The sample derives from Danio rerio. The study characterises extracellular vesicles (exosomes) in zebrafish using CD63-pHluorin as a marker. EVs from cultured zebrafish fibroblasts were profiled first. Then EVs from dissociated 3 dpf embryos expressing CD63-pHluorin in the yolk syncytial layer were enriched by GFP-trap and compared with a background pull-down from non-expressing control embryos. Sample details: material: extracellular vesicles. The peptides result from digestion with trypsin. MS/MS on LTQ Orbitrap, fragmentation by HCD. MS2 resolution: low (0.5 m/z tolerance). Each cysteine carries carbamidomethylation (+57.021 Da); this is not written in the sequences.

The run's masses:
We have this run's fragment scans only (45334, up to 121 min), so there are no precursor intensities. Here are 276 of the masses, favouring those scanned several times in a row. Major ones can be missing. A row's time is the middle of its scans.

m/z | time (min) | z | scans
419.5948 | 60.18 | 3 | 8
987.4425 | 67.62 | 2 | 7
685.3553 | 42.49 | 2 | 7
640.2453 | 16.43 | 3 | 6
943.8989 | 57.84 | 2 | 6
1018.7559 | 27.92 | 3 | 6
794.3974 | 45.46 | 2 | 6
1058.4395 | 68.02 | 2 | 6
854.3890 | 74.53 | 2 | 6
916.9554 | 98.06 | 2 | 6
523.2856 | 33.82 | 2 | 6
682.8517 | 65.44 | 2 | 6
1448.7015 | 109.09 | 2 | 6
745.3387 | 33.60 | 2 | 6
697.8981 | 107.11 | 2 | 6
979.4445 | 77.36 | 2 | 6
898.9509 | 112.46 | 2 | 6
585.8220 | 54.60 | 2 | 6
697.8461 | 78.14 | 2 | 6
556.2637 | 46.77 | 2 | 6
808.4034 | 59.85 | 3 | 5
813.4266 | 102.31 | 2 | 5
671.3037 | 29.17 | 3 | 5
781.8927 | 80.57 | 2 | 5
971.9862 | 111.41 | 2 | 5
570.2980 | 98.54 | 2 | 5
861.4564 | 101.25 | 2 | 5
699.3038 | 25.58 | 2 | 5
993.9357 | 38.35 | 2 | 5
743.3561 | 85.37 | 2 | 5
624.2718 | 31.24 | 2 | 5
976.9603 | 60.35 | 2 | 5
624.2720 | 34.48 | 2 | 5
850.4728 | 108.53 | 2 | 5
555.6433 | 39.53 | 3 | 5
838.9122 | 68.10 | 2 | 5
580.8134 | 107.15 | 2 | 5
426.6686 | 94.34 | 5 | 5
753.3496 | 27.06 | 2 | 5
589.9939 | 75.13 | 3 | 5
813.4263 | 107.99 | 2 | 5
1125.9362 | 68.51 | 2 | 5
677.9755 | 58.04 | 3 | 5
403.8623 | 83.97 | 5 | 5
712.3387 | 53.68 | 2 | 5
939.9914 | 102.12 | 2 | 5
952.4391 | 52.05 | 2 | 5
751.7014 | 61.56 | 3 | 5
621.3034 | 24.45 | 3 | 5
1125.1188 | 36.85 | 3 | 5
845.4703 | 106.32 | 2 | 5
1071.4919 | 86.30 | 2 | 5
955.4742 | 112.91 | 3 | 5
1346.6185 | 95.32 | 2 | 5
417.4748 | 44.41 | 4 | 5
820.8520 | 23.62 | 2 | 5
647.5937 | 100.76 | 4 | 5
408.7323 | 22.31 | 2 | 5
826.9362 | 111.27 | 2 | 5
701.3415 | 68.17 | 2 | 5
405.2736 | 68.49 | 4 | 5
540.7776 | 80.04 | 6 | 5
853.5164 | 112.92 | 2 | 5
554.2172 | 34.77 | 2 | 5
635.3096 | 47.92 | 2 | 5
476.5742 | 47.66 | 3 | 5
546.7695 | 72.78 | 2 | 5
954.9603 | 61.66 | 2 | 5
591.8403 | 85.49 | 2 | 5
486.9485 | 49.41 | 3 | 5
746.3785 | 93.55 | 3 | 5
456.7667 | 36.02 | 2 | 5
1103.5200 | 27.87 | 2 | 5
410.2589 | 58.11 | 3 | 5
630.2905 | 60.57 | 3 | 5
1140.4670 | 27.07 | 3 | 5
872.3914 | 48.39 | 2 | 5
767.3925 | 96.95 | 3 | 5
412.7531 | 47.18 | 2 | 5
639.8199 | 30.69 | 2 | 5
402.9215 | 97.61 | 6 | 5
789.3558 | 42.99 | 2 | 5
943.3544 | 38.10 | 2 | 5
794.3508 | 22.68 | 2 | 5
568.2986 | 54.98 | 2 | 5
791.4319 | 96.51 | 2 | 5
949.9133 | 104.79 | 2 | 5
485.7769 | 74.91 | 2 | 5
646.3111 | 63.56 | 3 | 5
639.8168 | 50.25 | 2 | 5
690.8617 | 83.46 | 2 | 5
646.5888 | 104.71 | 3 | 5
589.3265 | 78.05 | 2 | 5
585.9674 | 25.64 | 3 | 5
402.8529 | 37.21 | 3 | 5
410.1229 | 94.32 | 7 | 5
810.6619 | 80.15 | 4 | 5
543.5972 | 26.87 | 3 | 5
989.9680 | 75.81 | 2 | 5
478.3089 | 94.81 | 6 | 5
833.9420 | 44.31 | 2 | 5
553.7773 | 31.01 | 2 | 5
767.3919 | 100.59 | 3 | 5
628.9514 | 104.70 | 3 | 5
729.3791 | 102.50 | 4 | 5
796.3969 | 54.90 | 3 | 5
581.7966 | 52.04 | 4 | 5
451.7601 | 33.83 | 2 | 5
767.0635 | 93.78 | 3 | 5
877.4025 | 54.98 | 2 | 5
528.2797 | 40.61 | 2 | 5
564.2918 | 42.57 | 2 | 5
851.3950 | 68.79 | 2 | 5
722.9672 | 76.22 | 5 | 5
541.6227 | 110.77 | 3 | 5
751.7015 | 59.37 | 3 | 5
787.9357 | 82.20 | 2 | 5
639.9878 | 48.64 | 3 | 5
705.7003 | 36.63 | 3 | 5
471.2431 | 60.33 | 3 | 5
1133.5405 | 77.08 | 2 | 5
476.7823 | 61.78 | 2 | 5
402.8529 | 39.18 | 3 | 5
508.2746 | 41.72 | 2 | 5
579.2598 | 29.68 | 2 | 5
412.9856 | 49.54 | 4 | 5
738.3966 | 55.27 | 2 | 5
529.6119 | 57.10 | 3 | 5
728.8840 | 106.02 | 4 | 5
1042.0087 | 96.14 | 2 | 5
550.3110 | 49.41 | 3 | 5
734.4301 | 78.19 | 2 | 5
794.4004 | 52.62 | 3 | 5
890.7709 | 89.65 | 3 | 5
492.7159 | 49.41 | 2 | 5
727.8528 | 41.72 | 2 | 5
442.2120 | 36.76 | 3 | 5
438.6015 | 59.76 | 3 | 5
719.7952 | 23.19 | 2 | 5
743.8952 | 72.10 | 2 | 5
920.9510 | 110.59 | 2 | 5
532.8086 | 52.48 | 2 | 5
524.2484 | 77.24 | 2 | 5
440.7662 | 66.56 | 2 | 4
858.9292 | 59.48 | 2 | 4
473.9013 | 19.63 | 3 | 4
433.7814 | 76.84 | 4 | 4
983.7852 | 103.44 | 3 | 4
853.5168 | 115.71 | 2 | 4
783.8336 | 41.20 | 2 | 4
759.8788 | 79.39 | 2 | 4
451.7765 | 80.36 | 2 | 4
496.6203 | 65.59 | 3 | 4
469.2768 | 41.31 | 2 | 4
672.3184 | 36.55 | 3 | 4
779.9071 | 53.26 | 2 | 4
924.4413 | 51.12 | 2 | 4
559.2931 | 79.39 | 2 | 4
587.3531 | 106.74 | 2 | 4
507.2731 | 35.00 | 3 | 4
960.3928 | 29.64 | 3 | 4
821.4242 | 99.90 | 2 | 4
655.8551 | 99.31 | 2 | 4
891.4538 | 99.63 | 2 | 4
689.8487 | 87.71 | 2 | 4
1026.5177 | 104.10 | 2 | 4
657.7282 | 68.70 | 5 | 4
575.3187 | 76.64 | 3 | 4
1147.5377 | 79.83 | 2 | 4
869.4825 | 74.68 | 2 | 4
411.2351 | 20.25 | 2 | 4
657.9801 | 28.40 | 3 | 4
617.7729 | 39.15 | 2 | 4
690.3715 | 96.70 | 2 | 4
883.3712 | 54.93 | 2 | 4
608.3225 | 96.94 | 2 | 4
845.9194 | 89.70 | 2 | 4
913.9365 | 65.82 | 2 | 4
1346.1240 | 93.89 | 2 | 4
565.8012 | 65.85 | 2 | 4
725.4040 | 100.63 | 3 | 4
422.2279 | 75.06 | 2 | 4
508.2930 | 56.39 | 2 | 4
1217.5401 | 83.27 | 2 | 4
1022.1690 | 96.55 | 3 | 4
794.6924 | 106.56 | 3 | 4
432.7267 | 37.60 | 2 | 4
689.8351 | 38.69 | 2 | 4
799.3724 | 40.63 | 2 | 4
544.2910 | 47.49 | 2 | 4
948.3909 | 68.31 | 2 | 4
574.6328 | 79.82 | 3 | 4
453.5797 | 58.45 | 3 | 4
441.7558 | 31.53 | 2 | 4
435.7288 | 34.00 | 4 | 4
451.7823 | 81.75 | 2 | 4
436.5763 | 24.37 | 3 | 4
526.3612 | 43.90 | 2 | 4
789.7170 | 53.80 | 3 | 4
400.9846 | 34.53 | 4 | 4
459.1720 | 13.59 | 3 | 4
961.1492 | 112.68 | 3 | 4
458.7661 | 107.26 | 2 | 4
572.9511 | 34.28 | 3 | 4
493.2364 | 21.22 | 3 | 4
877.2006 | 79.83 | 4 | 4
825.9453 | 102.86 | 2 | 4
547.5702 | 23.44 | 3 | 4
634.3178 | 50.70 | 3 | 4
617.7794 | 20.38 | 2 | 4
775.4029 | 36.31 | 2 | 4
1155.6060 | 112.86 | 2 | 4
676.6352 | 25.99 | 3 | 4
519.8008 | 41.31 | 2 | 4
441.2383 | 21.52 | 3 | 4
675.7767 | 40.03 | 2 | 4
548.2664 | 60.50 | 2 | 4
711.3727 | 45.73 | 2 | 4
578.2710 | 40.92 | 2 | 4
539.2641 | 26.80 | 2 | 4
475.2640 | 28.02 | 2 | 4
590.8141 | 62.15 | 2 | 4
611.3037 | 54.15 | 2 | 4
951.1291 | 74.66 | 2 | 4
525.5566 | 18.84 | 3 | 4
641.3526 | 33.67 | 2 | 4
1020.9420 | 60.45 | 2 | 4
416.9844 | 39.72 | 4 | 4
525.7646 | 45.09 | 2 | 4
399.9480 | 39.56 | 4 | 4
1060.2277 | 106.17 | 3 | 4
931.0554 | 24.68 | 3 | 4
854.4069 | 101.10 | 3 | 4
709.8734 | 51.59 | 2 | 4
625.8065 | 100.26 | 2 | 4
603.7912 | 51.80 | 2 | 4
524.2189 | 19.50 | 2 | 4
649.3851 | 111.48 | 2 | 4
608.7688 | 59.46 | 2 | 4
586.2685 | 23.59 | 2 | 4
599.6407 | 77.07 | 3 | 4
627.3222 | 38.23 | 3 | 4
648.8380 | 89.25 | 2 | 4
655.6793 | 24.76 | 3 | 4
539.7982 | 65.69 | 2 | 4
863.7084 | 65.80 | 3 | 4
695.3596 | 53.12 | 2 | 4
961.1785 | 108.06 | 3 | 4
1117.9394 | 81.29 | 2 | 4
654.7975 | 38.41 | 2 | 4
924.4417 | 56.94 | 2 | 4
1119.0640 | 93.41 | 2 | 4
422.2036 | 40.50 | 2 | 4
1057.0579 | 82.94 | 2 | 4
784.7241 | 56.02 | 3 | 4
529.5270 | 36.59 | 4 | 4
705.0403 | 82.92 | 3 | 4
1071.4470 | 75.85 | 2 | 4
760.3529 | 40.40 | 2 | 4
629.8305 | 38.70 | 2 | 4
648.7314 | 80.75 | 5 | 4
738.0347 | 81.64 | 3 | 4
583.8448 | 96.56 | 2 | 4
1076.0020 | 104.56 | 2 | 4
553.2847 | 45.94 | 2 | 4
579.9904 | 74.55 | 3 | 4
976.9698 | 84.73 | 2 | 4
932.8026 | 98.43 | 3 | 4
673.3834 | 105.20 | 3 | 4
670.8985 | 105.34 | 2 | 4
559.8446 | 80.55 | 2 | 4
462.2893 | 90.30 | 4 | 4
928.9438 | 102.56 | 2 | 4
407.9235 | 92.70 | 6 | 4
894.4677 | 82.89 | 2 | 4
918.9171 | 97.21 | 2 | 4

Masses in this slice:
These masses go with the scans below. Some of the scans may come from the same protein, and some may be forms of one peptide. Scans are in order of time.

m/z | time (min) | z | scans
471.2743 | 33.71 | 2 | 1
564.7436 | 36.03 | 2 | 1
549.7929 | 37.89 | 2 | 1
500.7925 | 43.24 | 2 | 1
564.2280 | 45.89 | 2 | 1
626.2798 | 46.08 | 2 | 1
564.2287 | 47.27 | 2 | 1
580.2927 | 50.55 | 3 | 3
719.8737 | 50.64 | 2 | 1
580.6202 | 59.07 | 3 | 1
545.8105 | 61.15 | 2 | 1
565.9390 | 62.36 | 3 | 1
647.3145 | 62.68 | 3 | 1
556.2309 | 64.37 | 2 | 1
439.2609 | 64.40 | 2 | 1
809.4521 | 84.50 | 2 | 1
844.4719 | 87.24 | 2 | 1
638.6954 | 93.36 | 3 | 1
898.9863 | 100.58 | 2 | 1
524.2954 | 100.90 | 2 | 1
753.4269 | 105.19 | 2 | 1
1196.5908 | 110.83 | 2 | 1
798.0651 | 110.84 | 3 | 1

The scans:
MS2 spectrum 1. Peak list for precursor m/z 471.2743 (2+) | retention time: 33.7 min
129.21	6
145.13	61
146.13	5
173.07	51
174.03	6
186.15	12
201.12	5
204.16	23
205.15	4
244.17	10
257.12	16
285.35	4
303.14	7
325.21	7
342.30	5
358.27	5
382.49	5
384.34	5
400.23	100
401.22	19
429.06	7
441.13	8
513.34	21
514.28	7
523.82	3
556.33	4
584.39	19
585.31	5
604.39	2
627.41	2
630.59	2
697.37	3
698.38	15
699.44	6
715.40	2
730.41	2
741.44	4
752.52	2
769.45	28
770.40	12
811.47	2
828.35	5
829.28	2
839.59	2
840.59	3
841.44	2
Likeliest peptide: DLEAIRPK (prob. 0.65) / ISNAPAQIK (prob. 0.05)
Fragment annotation (top candidate): 201.12 [a2], 244.17 [y2], 257.12 [y4++], 358.27 [b3], 400.23 [y3], 401.22 [y3 isotope], 429.06 [b4], 513.34 [y4], 584.39 [y5], 585.31 [y5 isotope], 698.38 [b6], 699.44 [b6 isotope]

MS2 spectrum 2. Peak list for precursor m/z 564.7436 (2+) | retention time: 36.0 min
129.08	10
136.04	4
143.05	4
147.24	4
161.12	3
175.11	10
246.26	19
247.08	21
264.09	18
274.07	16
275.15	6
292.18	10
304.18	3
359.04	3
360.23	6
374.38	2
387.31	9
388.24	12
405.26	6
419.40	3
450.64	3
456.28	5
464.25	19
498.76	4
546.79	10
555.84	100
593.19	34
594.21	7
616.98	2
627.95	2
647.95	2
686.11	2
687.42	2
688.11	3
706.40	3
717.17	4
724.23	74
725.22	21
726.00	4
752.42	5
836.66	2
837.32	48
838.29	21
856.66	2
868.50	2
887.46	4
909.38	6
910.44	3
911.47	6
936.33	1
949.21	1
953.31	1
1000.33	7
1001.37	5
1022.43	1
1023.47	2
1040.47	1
Likeliest peptide: QYIMECER (prob. 0.99)
Fragment annotation: 136.04 [immonium Y], 175.11 [y1], 264.09 [a2], 274.07 [b2-H2O], 292.18 [b2], 304.18 [y2], 387.31 [b3-H2O], 388.24 [b3-NH3], 405.26 [b3], 419.40 [y6++], 464.25 [y3], 555.84 [precursor-H2O++], 593.19 [y4], 594.21 [y4 isotope], 724.23 [y5], 725.22 [y5 isotope], 837.32 [y6], 838.29 [y6 isotope], 936.33 [b7-H2O], 1000.33 [y7], 1001.37 [y7 isotope]

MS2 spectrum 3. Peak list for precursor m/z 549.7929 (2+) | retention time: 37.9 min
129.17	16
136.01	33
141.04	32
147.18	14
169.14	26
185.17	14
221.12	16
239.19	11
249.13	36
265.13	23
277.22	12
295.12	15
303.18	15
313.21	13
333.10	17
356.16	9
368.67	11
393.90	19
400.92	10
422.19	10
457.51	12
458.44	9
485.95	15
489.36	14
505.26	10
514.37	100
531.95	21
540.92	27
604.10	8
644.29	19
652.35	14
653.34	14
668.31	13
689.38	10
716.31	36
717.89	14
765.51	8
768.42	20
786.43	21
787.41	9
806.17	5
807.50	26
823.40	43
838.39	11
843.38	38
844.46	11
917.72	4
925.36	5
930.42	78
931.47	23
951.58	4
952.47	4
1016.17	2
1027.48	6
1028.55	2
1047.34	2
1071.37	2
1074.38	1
Likeliest peptide: APSGPSLENVK (prob. 0.98)
Fragment annotation: 129.17 [y1-H2O], 141.04 [a2], 147.18 [y1], 169.14 [b2], 295.12 [b4-H2O], 313.21 [b4], 393.90 [y7++], 422.19 [y8++], 489.36 [y4], 514.37 [y10++], 540.92 [precursor-H2O++], 689.38 [y6], 768.42 [y7-H2O], 786.43 [y7], 787.41 [y7 isotope], 843.38 [y8], 844.46 [y8 isotope], 930.42 [y9], 931.47 [y9 isotope], 1027.48 [y10], 1028.55 [y10 isotope]

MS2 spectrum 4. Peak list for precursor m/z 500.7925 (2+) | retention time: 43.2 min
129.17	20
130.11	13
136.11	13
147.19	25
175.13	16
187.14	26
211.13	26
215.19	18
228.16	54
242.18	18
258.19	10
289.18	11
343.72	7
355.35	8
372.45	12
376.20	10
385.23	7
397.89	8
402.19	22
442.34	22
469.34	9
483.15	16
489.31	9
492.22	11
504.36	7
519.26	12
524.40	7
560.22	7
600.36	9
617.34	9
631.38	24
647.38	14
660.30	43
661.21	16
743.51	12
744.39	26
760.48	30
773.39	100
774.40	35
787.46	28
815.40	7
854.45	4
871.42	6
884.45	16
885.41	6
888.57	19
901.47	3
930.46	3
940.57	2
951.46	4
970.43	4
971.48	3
Likeliest peptide: VQIGNISAAK (prob. 0.99)
Fragment annotation: 129.17 [y1-H2O], 147.19 [y1], 211.13 [b2-NH3], 228.16 [b2], 289.18 [y3], 376.20 [y4], 489.31 [y5], 660.30 [y7], 661.21 [y7 isotope], 773.39 [y8], 774.40 [y8 isotope], 854.45 [b9], 884.45 [y9-NH3], 885.41 [y9-NH3 isotope], 901.47 [y9]

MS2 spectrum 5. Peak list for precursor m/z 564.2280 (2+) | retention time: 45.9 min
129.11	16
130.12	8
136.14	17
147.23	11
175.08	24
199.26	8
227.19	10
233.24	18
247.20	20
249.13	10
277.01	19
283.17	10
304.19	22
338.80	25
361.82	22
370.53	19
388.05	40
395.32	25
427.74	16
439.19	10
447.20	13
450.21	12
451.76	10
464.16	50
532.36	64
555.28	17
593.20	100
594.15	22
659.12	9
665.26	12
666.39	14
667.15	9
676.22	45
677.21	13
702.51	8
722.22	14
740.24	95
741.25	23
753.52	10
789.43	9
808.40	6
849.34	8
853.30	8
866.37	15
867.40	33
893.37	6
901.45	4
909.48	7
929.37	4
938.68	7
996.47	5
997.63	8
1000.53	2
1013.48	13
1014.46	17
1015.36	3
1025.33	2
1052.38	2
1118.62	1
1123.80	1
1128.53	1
Against scan 2, this peptide measures about 1.03 Da lighter. Recurring here: scan 2's y1, y2, y3 and y4.
Likeliest peptide: (-17.03)-QYIM(+15.99)ECER (prob. 0.99)
Fragment annotation: 136.14 [immonium Y], 175.08 [y1], 247.20 [a2], 304.19 [y2], 370.53 [y5++], 388.05 [b3], 447.20 [y3-NH3], 464.16 [y3], 555.28 [precursor-H2O++], 593.20 [y4], 594.15 [y4 isotope], 722.22 [y5-H2O], 740.24 [y5], 741.25 [y5 isotope], 853.30 [y6]

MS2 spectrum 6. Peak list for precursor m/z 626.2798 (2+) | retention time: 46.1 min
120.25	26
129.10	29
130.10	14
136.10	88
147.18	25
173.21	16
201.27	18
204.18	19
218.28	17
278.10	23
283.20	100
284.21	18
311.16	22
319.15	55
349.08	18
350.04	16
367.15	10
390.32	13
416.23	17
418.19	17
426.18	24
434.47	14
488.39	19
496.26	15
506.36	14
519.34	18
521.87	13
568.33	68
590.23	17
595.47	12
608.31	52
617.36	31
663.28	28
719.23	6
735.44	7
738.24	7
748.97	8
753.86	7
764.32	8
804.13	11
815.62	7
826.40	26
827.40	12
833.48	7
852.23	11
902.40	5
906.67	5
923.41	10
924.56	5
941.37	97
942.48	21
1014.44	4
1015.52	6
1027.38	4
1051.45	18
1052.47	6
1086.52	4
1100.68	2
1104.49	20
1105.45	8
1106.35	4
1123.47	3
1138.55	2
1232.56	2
Likeliest peptide: FYDYGSTVN(+0.98)GK (prob. 0.99)
Fragment annotation: 129.10 [y1-H2O], 136.10 [immonium Y], 147.18 [y1], 204.18 [y2], 283.20 [a2], 311.16 [b2], 319.15 [y3], 418.19 [y4], 426.18 [b3], 519.34 [y5], 617.36 [precursor-H2O++], 663.28 [y7], 826.40 [y8], 827.40 [y8 isotope], 923.41 [y9-H2O], 924.56 [y9-H2O isotope], 941.37 [y9], 942.48 [y9 isotope], 1086.52 [y10-H2O], 1104.49 [y10]

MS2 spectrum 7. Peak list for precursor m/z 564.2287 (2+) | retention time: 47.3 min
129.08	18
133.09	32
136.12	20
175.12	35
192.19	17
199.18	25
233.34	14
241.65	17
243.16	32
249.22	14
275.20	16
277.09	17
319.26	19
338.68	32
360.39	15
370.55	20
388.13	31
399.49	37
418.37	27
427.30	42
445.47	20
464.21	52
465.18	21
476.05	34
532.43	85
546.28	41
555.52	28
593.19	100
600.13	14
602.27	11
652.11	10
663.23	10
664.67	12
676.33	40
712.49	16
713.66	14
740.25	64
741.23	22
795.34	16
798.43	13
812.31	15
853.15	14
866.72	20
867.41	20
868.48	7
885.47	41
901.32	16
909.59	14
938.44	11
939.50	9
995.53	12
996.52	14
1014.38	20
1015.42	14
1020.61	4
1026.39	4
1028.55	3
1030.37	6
Same precursor as scan 5. The peaks in common include scan 5's b3, y1, y3, y4, y5 and y5++.
Likeliest peptide: (-17.03)-QYIM(+15.99)ECER (prob. 0.99)
Fragment annotation: 136.12 [immonium Y], 175.12 [y1], 275.20 [b2], 370.55 [y5++], 388.13 [b3], 427.30 [y6++], 464.21 [y3], 465.18 [y3 isotope], 593.19 [y4], 740.25 [y5], 741.23 [y5 isotope]

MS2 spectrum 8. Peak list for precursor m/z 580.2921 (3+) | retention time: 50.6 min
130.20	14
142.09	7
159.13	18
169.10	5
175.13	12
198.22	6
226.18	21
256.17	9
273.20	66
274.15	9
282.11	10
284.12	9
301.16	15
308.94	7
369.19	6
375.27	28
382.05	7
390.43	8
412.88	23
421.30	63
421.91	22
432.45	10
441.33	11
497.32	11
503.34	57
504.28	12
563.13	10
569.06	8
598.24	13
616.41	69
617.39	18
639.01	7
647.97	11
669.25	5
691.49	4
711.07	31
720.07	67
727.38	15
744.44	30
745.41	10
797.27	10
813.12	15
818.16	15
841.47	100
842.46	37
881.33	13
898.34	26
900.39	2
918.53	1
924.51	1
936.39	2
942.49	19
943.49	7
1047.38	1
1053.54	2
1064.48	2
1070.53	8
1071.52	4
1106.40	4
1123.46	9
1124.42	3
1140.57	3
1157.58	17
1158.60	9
Likeliest peptide: NWGSHSQTPQIQSIR (prob. 0.99)
Fragment annotation: 159.13 [immonium W], 175.13 [y1], 273.20 [a2], 284.12 [b2-NH3], 301.16 [b2], 308.94 [y5++], 375.27 [y3], 421.30 [y7++], 432.45 [y11+++], 503.34 [y4], 504.28 [y4 isotope], 616.41 [y5], 617.39 [y5 isotope], 639.01 [y11-H2O++], 647.97 [y11++], 669.25 [b6], 691.49 [y12++], 711.07 [y13-H2O++], 720.07 [y13++], 727.38 [y6-NH3], 744.44 [y6], 745.41 [y6 isotope], 797.27 [b7], 813.12 [y14++], 841.47 [y7], 842.46 [y7 isotope], 881.33 [b8-NH3], 898.34 [b8], 942.49 [y8], 943.49 [y8 isotope], 1070.53 [y9], 1071.52 [y9 isotope], 1106.40 [b10-NH3], 1123.46 [b10], 1124.42 [b10 isotope], 1140.57 [y10-NH3], 1157.58 [y10], 1158.60 [y10 isotope]

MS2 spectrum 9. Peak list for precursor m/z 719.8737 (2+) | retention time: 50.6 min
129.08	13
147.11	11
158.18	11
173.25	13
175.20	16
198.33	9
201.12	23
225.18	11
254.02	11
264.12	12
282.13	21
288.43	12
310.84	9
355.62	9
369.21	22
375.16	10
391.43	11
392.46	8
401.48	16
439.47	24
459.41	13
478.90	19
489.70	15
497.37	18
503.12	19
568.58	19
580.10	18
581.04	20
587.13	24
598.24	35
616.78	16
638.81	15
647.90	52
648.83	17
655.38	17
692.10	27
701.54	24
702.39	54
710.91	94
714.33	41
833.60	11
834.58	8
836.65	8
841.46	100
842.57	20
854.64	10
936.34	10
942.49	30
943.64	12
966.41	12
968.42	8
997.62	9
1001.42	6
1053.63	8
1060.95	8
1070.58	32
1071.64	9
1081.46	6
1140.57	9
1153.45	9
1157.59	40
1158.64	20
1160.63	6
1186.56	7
Against scan 8, this peptide measures about 300.12 Da lighter. Recurring here: scan 8's y1, y3, y7, y8, y9, y10 and y11++. Shifted by that mass: that scan's b6 to 369.21 (b4 here), b8 to 598.24 (b6 here).
Likeliest peptide: GSHSQTPQIQSIR (prob. 0.99)
Fragment annotation: 175.20 [y1], 254.02 [a3], 264.12 [b3-H2O], 282.13 [b3], 369.21 [b4], 375.16 [y3], 598.24 [b6], 647.90 [y11++], 710.91 [precursor-H2O++], 841.46 [y7], 842.57 [y7 isotope], 936.34 [b9], 942.49 [y8], 943.64 [y8 isotope], 1053.63 [y9-NH3], 1070.58 [y9], 1071.64 [y9 isotope], 1140.57 [y10-NH3], 1157.59 [y10], 1158.64 [y10 isotope]

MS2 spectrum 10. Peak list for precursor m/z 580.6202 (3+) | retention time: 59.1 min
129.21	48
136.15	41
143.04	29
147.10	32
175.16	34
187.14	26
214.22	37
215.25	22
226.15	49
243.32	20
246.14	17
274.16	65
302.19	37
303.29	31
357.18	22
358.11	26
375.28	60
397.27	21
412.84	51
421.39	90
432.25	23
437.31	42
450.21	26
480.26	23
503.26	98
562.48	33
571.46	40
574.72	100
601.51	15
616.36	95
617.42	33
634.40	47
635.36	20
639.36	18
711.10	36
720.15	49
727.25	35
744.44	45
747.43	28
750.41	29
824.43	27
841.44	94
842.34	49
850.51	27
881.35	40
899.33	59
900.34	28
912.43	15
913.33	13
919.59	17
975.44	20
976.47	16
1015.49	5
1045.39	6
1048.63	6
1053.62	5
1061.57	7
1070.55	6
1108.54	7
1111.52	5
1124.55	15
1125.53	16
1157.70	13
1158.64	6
Relative to scan 8, this peptide measures about 0.98 Da heavier. The peaks in common include scan 8's y5, y6, y7, y7++, y9, y10, y11+++ and y13++.
Likeliest peptide: N(+0.98)WGSHSQTPQIQSIR (prob. 0.95)
Fragment annotation: 175.16 [y1], 274.16 [a2], 302.19 [b2], 357.18 [y3-H2O], 358.11 [y3-NH3], 375.28 [y3], 421.39 [y7++], 432.25 [y11+++], 450.21 [b8++], 480.26 [y13+++], 503.26 [y4], 574.72 [precursor-H2O+++], 616.36 [y5], 617.42 [y5 isotope], 720.15 [y13++], 727.25 [b13++], 744.44 [y6], 824.43 [y7-NH3], 841.44 [y7], 842.34 [y7 isotope], 899.33 [b8], 900.34 [b8 isotope], 1053.62 [y9-NH3], 1070.55 [y9], 1124.55 [b10], 1157.70 [y10], 1158.64 [y10 isotope]

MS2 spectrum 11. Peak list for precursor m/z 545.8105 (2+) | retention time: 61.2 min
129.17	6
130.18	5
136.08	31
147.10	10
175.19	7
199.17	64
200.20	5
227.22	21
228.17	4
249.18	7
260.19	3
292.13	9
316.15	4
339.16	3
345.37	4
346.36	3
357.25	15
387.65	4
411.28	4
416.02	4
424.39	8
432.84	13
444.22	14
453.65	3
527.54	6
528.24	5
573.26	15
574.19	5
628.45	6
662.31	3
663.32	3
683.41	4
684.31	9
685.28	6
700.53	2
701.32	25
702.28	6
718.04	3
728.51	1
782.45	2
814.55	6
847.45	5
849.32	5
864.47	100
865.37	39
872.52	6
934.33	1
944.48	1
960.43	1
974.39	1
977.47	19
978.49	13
Likeliest peptide: LLYQESPLK (prob. 0.99)
Fragment annotation: 129.17 [y1-H2O], 136.08 [immonium Y], 147.10 [y1], 199.17 [a2], 227.22 [b2], 260.19 [y2], 339.16 [y3-H2O], 357.25 [y3], 432.84 [y7++], 444.22 [y4], 573.26 [y5], 574.19 [y5 isotope], 683.41 [y6-H2O], 684.31 [y6-NH3], 701.32 [y6], 702.28 [y6 isotope], 847.45 [y7-NH3], 864.47 [y7], 865.37 [y7 isotope], 944.48 [b8], 960.43 [y8-NH3], 977.47 [y8], 978.49 [y8 isotope]

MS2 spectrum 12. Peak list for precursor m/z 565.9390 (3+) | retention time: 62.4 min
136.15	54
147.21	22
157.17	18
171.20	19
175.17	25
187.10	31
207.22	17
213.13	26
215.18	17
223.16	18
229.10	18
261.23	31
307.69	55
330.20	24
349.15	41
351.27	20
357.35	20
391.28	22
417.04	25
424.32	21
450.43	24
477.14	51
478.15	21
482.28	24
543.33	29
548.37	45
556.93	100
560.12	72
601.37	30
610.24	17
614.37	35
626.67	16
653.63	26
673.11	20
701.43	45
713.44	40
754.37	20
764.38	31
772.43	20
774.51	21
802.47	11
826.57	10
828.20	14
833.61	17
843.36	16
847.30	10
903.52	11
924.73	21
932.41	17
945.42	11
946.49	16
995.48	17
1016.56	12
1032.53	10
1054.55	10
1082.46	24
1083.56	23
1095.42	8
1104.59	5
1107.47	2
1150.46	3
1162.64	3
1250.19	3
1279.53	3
Likeliest peptide: SFRPIYCASHQSSR (prob. 0.99)
Fragment annotation: 136.15 [immonium Y], 157.17 [y1-H2O], 175.17 [y1], 207.22 [a2], 307.69 [y5++], 349.15 [y3], 351.27 [y6++], 391.28 [b3], 477.14 [y4], 478.15 [y4 isotope], 548.37 [y9++], 560.12 [precursor-H2O+++], 601.37 [b5], 610.24 [b10++], 614.37 [y5], 653.63 [y11++], 701.43 [y6], 764.38 [b6], 772.43 [y7], 932.41 [y8], 995.48 [b8], 1082.46 [b9], 1095.42 [y9]

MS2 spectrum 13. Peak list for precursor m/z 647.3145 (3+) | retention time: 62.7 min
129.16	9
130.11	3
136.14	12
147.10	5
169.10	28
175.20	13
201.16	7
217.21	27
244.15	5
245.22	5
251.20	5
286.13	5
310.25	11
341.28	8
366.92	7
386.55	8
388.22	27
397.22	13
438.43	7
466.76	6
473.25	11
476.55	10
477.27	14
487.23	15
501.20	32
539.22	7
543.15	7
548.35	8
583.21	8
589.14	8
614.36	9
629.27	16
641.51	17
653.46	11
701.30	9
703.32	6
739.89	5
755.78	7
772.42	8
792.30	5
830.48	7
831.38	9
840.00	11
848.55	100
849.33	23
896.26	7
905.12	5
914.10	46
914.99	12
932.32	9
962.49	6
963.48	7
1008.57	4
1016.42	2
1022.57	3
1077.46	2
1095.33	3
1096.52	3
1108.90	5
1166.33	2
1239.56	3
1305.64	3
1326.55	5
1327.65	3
Relative to scan 12, the neutral mass is about 244.13 Da heavier. Recurring here: scan 12's y4, y5, y6, y7, y8, y9, y9++ and y11++. Shifted by that mass: scan 12's b6 to 1008.57 (b8 here), b8 to 1239.56 (b10 here), b9 to 1326.55 (b11 here).
Likeliest peptide: LMSFRPIYCASHQSSR (prob. 0.99)
Fragment annotation: 136.14 [immonium Y], 175.20 [y1], 217.21 [a2], 244.15 [y2-H2O], 366.92 [b6++], 466.76 [y8++], 477.27 [y4], 539.22 [y9-H2O++], 548.35 [y9++], 614.36 [y5], 641.51 [precursor-H2O+++], 653.46 [y11++], 701.30 [y6], 772.42 [y7], 831.38 [b14-NH3++ or b14-H2O++], 840.00 [b14++], 848.55 [y14++], 905.12 [y15-H2O++], 914.10 [y15++], 932.32 [y8], 1008.57 [b8], 1077.46 [y9-H2O], 1095.33 [y9], 1239.56 [b10], 1305.64 [y11], 1326.55 [b11], 1327.65 [b11 isotope]

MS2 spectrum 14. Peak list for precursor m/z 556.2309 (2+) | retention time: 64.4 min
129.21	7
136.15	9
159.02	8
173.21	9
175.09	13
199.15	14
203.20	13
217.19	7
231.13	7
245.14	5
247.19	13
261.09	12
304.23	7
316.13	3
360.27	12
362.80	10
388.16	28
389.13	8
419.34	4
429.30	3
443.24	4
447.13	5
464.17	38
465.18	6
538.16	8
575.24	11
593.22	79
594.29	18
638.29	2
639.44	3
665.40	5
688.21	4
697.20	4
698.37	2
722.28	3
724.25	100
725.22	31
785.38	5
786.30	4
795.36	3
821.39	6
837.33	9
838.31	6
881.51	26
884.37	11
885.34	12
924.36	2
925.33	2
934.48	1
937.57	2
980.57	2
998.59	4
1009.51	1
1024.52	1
Against scan 5, this peptide measures about 15.99 Da lighter. Shared peaks include scan 5's b3, y1, y2, y3 and y4. Moved by the same mass, divided by the ion's charge: scan 5's y5 to 724.25, y5++ to 362.80, y6 to 837.33.
Likeliest peptide: (-17.03)-QYIMECER (prob. 0.99)
Fragment annotation: 136.15 [immonium Y], 175.09 [y1], 247.19 [a2], 304.23 [y2], 360.27 [a3], 362.80 [y5++], 388.16 [b3], 389.13 [b3 isotope], 419.34 [y6++], 447.13 [y3-NH3], 464.17 [y3], 465.18 [y3 isotope], 575.24 [y4-H2O], 593.22 [y4], 594.29 [y4 isotope], 724.25 [y5], 725.22 [y5 isotope], 837.33 [y6], 838.31 [y6 isotope]

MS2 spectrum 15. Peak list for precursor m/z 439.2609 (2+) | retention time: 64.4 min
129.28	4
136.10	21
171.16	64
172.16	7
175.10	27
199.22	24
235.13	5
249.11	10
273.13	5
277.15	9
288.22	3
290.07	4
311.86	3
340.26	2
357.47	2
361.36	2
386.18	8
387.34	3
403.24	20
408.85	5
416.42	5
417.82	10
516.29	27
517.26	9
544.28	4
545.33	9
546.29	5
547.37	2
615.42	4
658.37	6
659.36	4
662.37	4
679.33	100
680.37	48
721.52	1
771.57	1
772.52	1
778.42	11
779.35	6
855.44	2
Likeliest peptide: VVYLLDR (prob. 0.99)
Fragment annotation: 136.10 [immonium Y], 171.16 [a2], 175.10 [y1], 199.22 [b2], 273.13 [y2-NH3], 290.07 [y2], 340.26 [y5++], 386.18 [y3-NH3], 403.24 [y3], 516.29 [y4], 517.26 [y4 isotope], 662.37 [y5-NH3], 679.33 [y5], 680.37 [y5 isotope], 778.42 [y6], 779.35 [y6 isotope]

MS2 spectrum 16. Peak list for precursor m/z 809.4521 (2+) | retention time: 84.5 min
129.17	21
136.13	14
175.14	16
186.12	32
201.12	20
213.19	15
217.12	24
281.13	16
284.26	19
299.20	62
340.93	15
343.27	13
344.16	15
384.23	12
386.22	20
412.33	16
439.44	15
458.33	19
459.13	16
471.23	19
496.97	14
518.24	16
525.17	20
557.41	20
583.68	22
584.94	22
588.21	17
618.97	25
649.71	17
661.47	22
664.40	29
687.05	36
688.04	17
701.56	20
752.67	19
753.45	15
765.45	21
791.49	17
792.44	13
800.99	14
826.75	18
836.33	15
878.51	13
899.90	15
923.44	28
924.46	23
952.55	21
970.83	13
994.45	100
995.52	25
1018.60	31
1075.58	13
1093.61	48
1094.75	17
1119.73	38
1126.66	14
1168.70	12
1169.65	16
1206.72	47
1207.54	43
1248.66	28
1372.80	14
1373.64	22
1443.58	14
Likeliest peptide: ANLILVASATPQTYR (prob. 0.99)
Fragment annotation: 136.13 [immonium Y], 175.14 [y1], 186.12 [b2], 281.13 [b3-H2O], 299.20 [b3], 384.23 [a4], 412.33 [b4], 664.40 [y5], 765.45 [y6], 836.33 [y7], 923.44 [y8], 994.45 [y9], 995.52 [y9 isotope], 1075.58 [y10-H2O], 1093.61 [y10], 1094.75 [y10 isotope], 1206.72 [y11], 1207.54 [y11 isotope]

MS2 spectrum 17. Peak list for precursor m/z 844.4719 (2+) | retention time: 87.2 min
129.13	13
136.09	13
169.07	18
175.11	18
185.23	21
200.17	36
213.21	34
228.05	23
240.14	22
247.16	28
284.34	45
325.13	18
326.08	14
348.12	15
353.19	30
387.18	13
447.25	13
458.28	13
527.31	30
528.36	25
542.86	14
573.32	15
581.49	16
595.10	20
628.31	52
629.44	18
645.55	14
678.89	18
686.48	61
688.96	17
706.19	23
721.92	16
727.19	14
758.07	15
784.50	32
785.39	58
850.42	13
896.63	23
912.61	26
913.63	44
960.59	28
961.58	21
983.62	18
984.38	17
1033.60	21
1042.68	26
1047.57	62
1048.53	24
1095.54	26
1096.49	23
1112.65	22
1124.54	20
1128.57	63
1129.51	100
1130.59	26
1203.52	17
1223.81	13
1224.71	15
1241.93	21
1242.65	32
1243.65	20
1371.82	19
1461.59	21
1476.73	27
Likeliest peptide: VLAYLSEQGVTPAAIR (prob. 0.99)
Fragment annotation: 136.09 [immonium Y], 175.11 [y1], 185.23 [a2], 213.21 [b2], 284.34 [b3], 447.25 [b4], 527.31 [y5], 628.31 [y6], 784.50 [y8], 912.61 [y9], 1042.68 [b10-H2O], 1128.57 [y11], 1224.71 [y12-NH3]

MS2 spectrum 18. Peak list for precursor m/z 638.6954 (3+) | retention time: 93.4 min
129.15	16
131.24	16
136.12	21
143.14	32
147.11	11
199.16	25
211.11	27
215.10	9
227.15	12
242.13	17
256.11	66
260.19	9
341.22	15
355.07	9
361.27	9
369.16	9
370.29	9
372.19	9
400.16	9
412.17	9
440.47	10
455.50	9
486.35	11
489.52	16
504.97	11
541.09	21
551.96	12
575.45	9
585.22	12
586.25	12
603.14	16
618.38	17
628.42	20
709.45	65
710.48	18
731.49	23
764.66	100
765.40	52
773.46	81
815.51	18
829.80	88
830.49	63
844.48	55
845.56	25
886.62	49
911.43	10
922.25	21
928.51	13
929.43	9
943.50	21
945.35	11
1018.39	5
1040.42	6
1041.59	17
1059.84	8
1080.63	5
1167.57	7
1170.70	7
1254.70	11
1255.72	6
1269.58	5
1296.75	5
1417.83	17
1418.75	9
Likeliest peptide: AALLQYSSHVIIEQTLK (prob. 0.99)
Fragment annotation: 129.15 [y1-H2O], 136.12 [immonium Y], 143.14 [b2], 147.11 [y1], 242.13 [y2-H2O], 256.11 [b3], 260.19 [y2], 361.27 [y3], 369.16 [b4], 486.35 [b9++], 541.09 [y9++], 575.45 [y10-H2O++], 618.38 [y5], 709.45 [y12++], 731.49 [y6], 764.66 [y13-H2O++], 773.46 [y13++], 829.80 [y14++], 844.48 [y7], 845.56 [y7 isotope], 886.62 [y15++], 922.25 [y16++], 943.50 [y8 or a9], 1080.63 [y9], 1167.57 [y10], 1254.70 [y11], 1255.72 [y11 isotope], 1296.75 [b12], 1417.83 [y12], 1418.75 [y12 isotope]

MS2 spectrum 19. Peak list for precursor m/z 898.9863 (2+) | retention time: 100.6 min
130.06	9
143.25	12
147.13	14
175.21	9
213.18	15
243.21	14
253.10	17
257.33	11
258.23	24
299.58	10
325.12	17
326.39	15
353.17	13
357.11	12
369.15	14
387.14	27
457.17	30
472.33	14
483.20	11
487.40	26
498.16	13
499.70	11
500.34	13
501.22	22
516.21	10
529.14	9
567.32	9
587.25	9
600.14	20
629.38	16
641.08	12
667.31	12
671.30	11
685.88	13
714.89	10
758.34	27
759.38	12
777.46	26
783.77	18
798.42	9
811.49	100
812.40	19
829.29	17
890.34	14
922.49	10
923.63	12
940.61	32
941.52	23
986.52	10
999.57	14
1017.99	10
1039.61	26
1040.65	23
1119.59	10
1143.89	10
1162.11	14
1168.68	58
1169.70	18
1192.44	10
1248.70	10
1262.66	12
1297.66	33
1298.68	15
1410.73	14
Likeliest peptide: SGIELEEVEPVQINLK (prob. 0.99)
Fragment annotation: 130.06 [y1-NH3], 147.13 [y1], 243.21 [y2-NH3], 258.23 [b3], 369.15 [b4-H2O], 387.14 [b4], 472.33 [a5], 487.40 [y4], 500.34 [b5], 629.38 [b6], 758.34 [b7], 759.38 [b7 isotope], 811.49 [y7], 812.40 [y7 isotope], 940.61 [y8], 941.52 [y8 isotope], 986.52 [b9], 1039.61 [y9], 1168.68 [y10], 1169.70 [y10 isotope], 1297.66 [y11], 1298.68 [y11 isotope], 1410.73 [y12]

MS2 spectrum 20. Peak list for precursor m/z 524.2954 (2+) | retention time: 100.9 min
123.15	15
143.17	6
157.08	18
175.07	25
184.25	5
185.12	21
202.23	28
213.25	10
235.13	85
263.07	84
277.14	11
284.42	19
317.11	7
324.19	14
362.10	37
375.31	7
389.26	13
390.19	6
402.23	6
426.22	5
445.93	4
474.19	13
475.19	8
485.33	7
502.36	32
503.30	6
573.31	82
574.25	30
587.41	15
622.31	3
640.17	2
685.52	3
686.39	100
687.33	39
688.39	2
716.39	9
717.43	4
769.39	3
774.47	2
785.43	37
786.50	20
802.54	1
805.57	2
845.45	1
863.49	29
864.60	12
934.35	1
Likeliest peptide: DFVIALVDR (prob. 0.99)
Fragment annotation: 157.08 [y1-H2O], 175.07 [y1], 235.13 [a2], 263.07 [b2], 362.10 [b3], 389.26 [y3], 485.33 [y4-NH3], 502.36 [y4], 503.30 [y4 isotope], 573.31 [y5], 574.25 [y5 isotope], 686.39 [y6], 687.33 [y6 isotope], 785.43 [y7], 786.50 [y7 isotope], 845.45 [a8]

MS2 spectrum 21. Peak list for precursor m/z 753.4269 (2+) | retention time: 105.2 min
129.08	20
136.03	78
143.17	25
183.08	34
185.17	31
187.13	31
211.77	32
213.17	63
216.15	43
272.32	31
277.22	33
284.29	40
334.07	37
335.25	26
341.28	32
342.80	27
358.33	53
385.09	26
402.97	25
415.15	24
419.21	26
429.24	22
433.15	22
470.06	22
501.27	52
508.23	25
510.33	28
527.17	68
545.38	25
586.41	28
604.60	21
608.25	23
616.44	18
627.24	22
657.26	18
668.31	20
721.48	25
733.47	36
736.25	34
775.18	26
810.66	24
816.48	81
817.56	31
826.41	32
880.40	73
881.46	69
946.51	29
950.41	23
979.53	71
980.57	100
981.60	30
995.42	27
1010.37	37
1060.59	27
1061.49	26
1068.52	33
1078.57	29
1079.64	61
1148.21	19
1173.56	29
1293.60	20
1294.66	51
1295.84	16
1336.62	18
Likeliest peptide: IVSQVVFFSNLPR (prob. 0.99)
Fragment annotation: 185.17 [a2], 213.17 [b2], 272.32 [y2 or a3], 385.09 [y3], 510.33 [b5-NH3], 527.17 [b5], 586.41 [y5], 608.25 [b6-H2O], 733.47 [y6], 880.40 [y7], 979.53 [y8], 1060.59 [y9-H2O], 1078.57 [y9], 1293.60 [y11]

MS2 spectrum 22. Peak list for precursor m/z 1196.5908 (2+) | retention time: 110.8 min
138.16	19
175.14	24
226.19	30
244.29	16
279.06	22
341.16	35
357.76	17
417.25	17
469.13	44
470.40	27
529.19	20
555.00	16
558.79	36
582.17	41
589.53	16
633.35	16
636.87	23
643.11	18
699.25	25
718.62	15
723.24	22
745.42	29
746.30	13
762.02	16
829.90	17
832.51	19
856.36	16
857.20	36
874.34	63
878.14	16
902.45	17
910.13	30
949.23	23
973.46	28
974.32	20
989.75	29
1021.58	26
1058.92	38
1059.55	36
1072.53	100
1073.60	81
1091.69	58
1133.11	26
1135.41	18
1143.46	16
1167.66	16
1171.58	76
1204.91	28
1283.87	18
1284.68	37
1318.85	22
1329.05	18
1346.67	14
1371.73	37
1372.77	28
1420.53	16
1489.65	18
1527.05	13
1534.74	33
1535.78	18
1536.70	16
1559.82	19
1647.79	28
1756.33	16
Likeliest peptide: FEPQDQLYSLVVVEDNNNIR (prob. 0.99)
Fragment annotation: 175.14 [y1], 643.11 [y11++], 745.42 [y6 or b6], 856.36 [y7-H2O], 874.34 [y7], 973.46 [y8], 974.32 [y8 isotope], 1021.58 [b8], 1058.92 [y18++], 1072.53 [y9], 1073.60 [y9 isotope], 1171.58 [y10], 1284.68 [y11], 1371.73 [y12], 1372.77 [y12 isotope], 1534.74 [y13], 1535.78 [y13 isotope], 1647.79 [b14 or y14]

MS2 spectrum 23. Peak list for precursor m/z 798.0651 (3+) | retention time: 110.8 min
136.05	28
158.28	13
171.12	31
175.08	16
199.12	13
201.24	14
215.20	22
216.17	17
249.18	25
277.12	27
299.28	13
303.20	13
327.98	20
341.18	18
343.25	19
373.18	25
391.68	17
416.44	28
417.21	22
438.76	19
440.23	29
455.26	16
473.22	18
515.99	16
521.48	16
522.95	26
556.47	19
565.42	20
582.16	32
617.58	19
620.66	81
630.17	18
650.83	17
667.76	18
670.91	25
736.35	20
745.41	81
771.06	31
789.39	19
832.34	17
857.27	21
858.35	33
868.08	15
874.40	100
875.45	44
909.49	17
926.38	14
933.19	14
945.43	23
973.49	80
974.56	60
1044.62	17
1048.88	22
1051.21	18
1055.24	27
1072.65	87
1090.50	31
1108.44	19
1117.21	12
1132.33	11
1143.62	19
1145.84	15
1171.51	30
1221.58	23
The same neutral mass as scan 22, in a different charge state and at about the same time. The peaks in common include that scan's y1, y7, y8, y9 and y10.
Likeliest peptide: FEPQDQLYSLVVVEDNNNIR (prob. 0.99)
Fragment annotation: 136.05 [immonium Y], 175.08 [y1], 249.18 [a2], 277.12 [b2], 373.18 [y6++ or b6++], 745.41 [y6], 858.35 [b7], 874.40 [y7], 875.45 [y7 isotope], 973.49 [y8], 974.56 [y8 isotope], 1072.65 [y9], 1090.50 [b9-H2O], 1108.44 [b9], 1171.51 [y10], 1221.58 [b10]

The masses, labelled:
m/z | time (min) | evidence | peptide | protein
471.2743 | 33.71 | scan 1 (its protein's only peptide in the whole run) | DLEAIRPK (uncertain) | slc12a10.3, if the peptide is right (rests on one peptide)
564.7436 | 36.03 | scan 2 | QYIMECER | cryba1l1
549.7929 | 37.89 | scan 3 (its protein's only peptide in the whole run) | APSGPSLENVK | itfg1 (rests on one peptide)
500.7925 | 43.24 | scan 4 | VQIGNISAAK | cct3
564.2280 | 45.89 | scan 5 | (-17.03)-QYIM(+15.99)ECER | cryba1l1
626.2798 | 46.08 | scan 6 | FYDYGSTVN(+0.98)GK | a2m3a
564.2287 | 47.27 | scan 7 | (-17.03)-QYIM(+15.99)ECER | cryba1l1
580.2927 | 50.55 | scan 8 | NWGSHSQTPQIQSIR | cryba1l1
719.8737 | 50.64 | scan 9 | GSHSQTPQIQSIR | cryba1l1
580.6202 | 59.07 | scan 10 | N(+0.98)WGSHSQTPQIQSIR | cryba1l1
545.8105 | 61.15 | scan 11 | LLYQESPLK | a2m3a
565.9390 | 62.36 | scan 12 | SFRPIYCASHQSSR | cryba1l1
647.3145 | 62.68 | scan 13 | LMSFRPIYCASHQSSR | cryba1l1
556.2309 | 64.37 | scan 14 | (-17.03)-QYIMECER | cryba1l1
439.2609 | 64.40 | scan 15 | VVYLLDR | a2m3a
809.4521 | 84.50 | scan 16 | ANLILVASATPQTYR | a2m3a
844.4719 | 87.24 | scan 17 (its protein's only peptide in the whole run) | VLAYLSEQGVTPAAIR | phospho1 (rests on one peptide)
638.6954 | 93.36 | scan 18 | AALLQYSSHVIIEQTLK | col28a2a
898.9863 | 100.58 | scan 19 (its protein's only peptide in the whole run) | SGIELEEVEPVQINLK | slc16a6a (rests on one peptide)
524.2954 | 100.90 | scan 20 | DFVIALVDR | col28a2a
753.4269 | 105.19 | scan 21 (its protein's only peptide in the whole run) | IVSQVVFFSNLPR | matr3l1.2 (rests on one peptide)
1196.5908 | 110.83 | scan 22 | FEPQDQLYSLVVVEDNNNIR | a2m3a
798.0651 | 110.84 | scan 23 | FEPQDQLYSLVVVEDNNNIR | a2m3a

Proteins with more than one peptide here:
- Scans 2, 5, 7, 8, 9, 10, 12, 13 and 14: 5 peptides of Crystallin, beta A1, like 1 (cryba1l1, A0A8M1N5I8). These scans cover residues 103-118, 173-180 and 190-204 of its 208 residues.
- Scans 6, 11, 15, 16, 22 and 23: 5 peptides of Pregnancy zone protein isoform X5 (a2m3a, A0A8M6YXV1). These scans cover residues 173-192, 375-385, 400-406, 437-451 and 1294-1302 of its 1465 residues.
- Scans 18 and 20: 2 peptides of Collagen alpha-1(XXVIII) chain (col28a2a, F1QAB3). These scans cover residues 105-121 and 837-845 of its 1208 residues.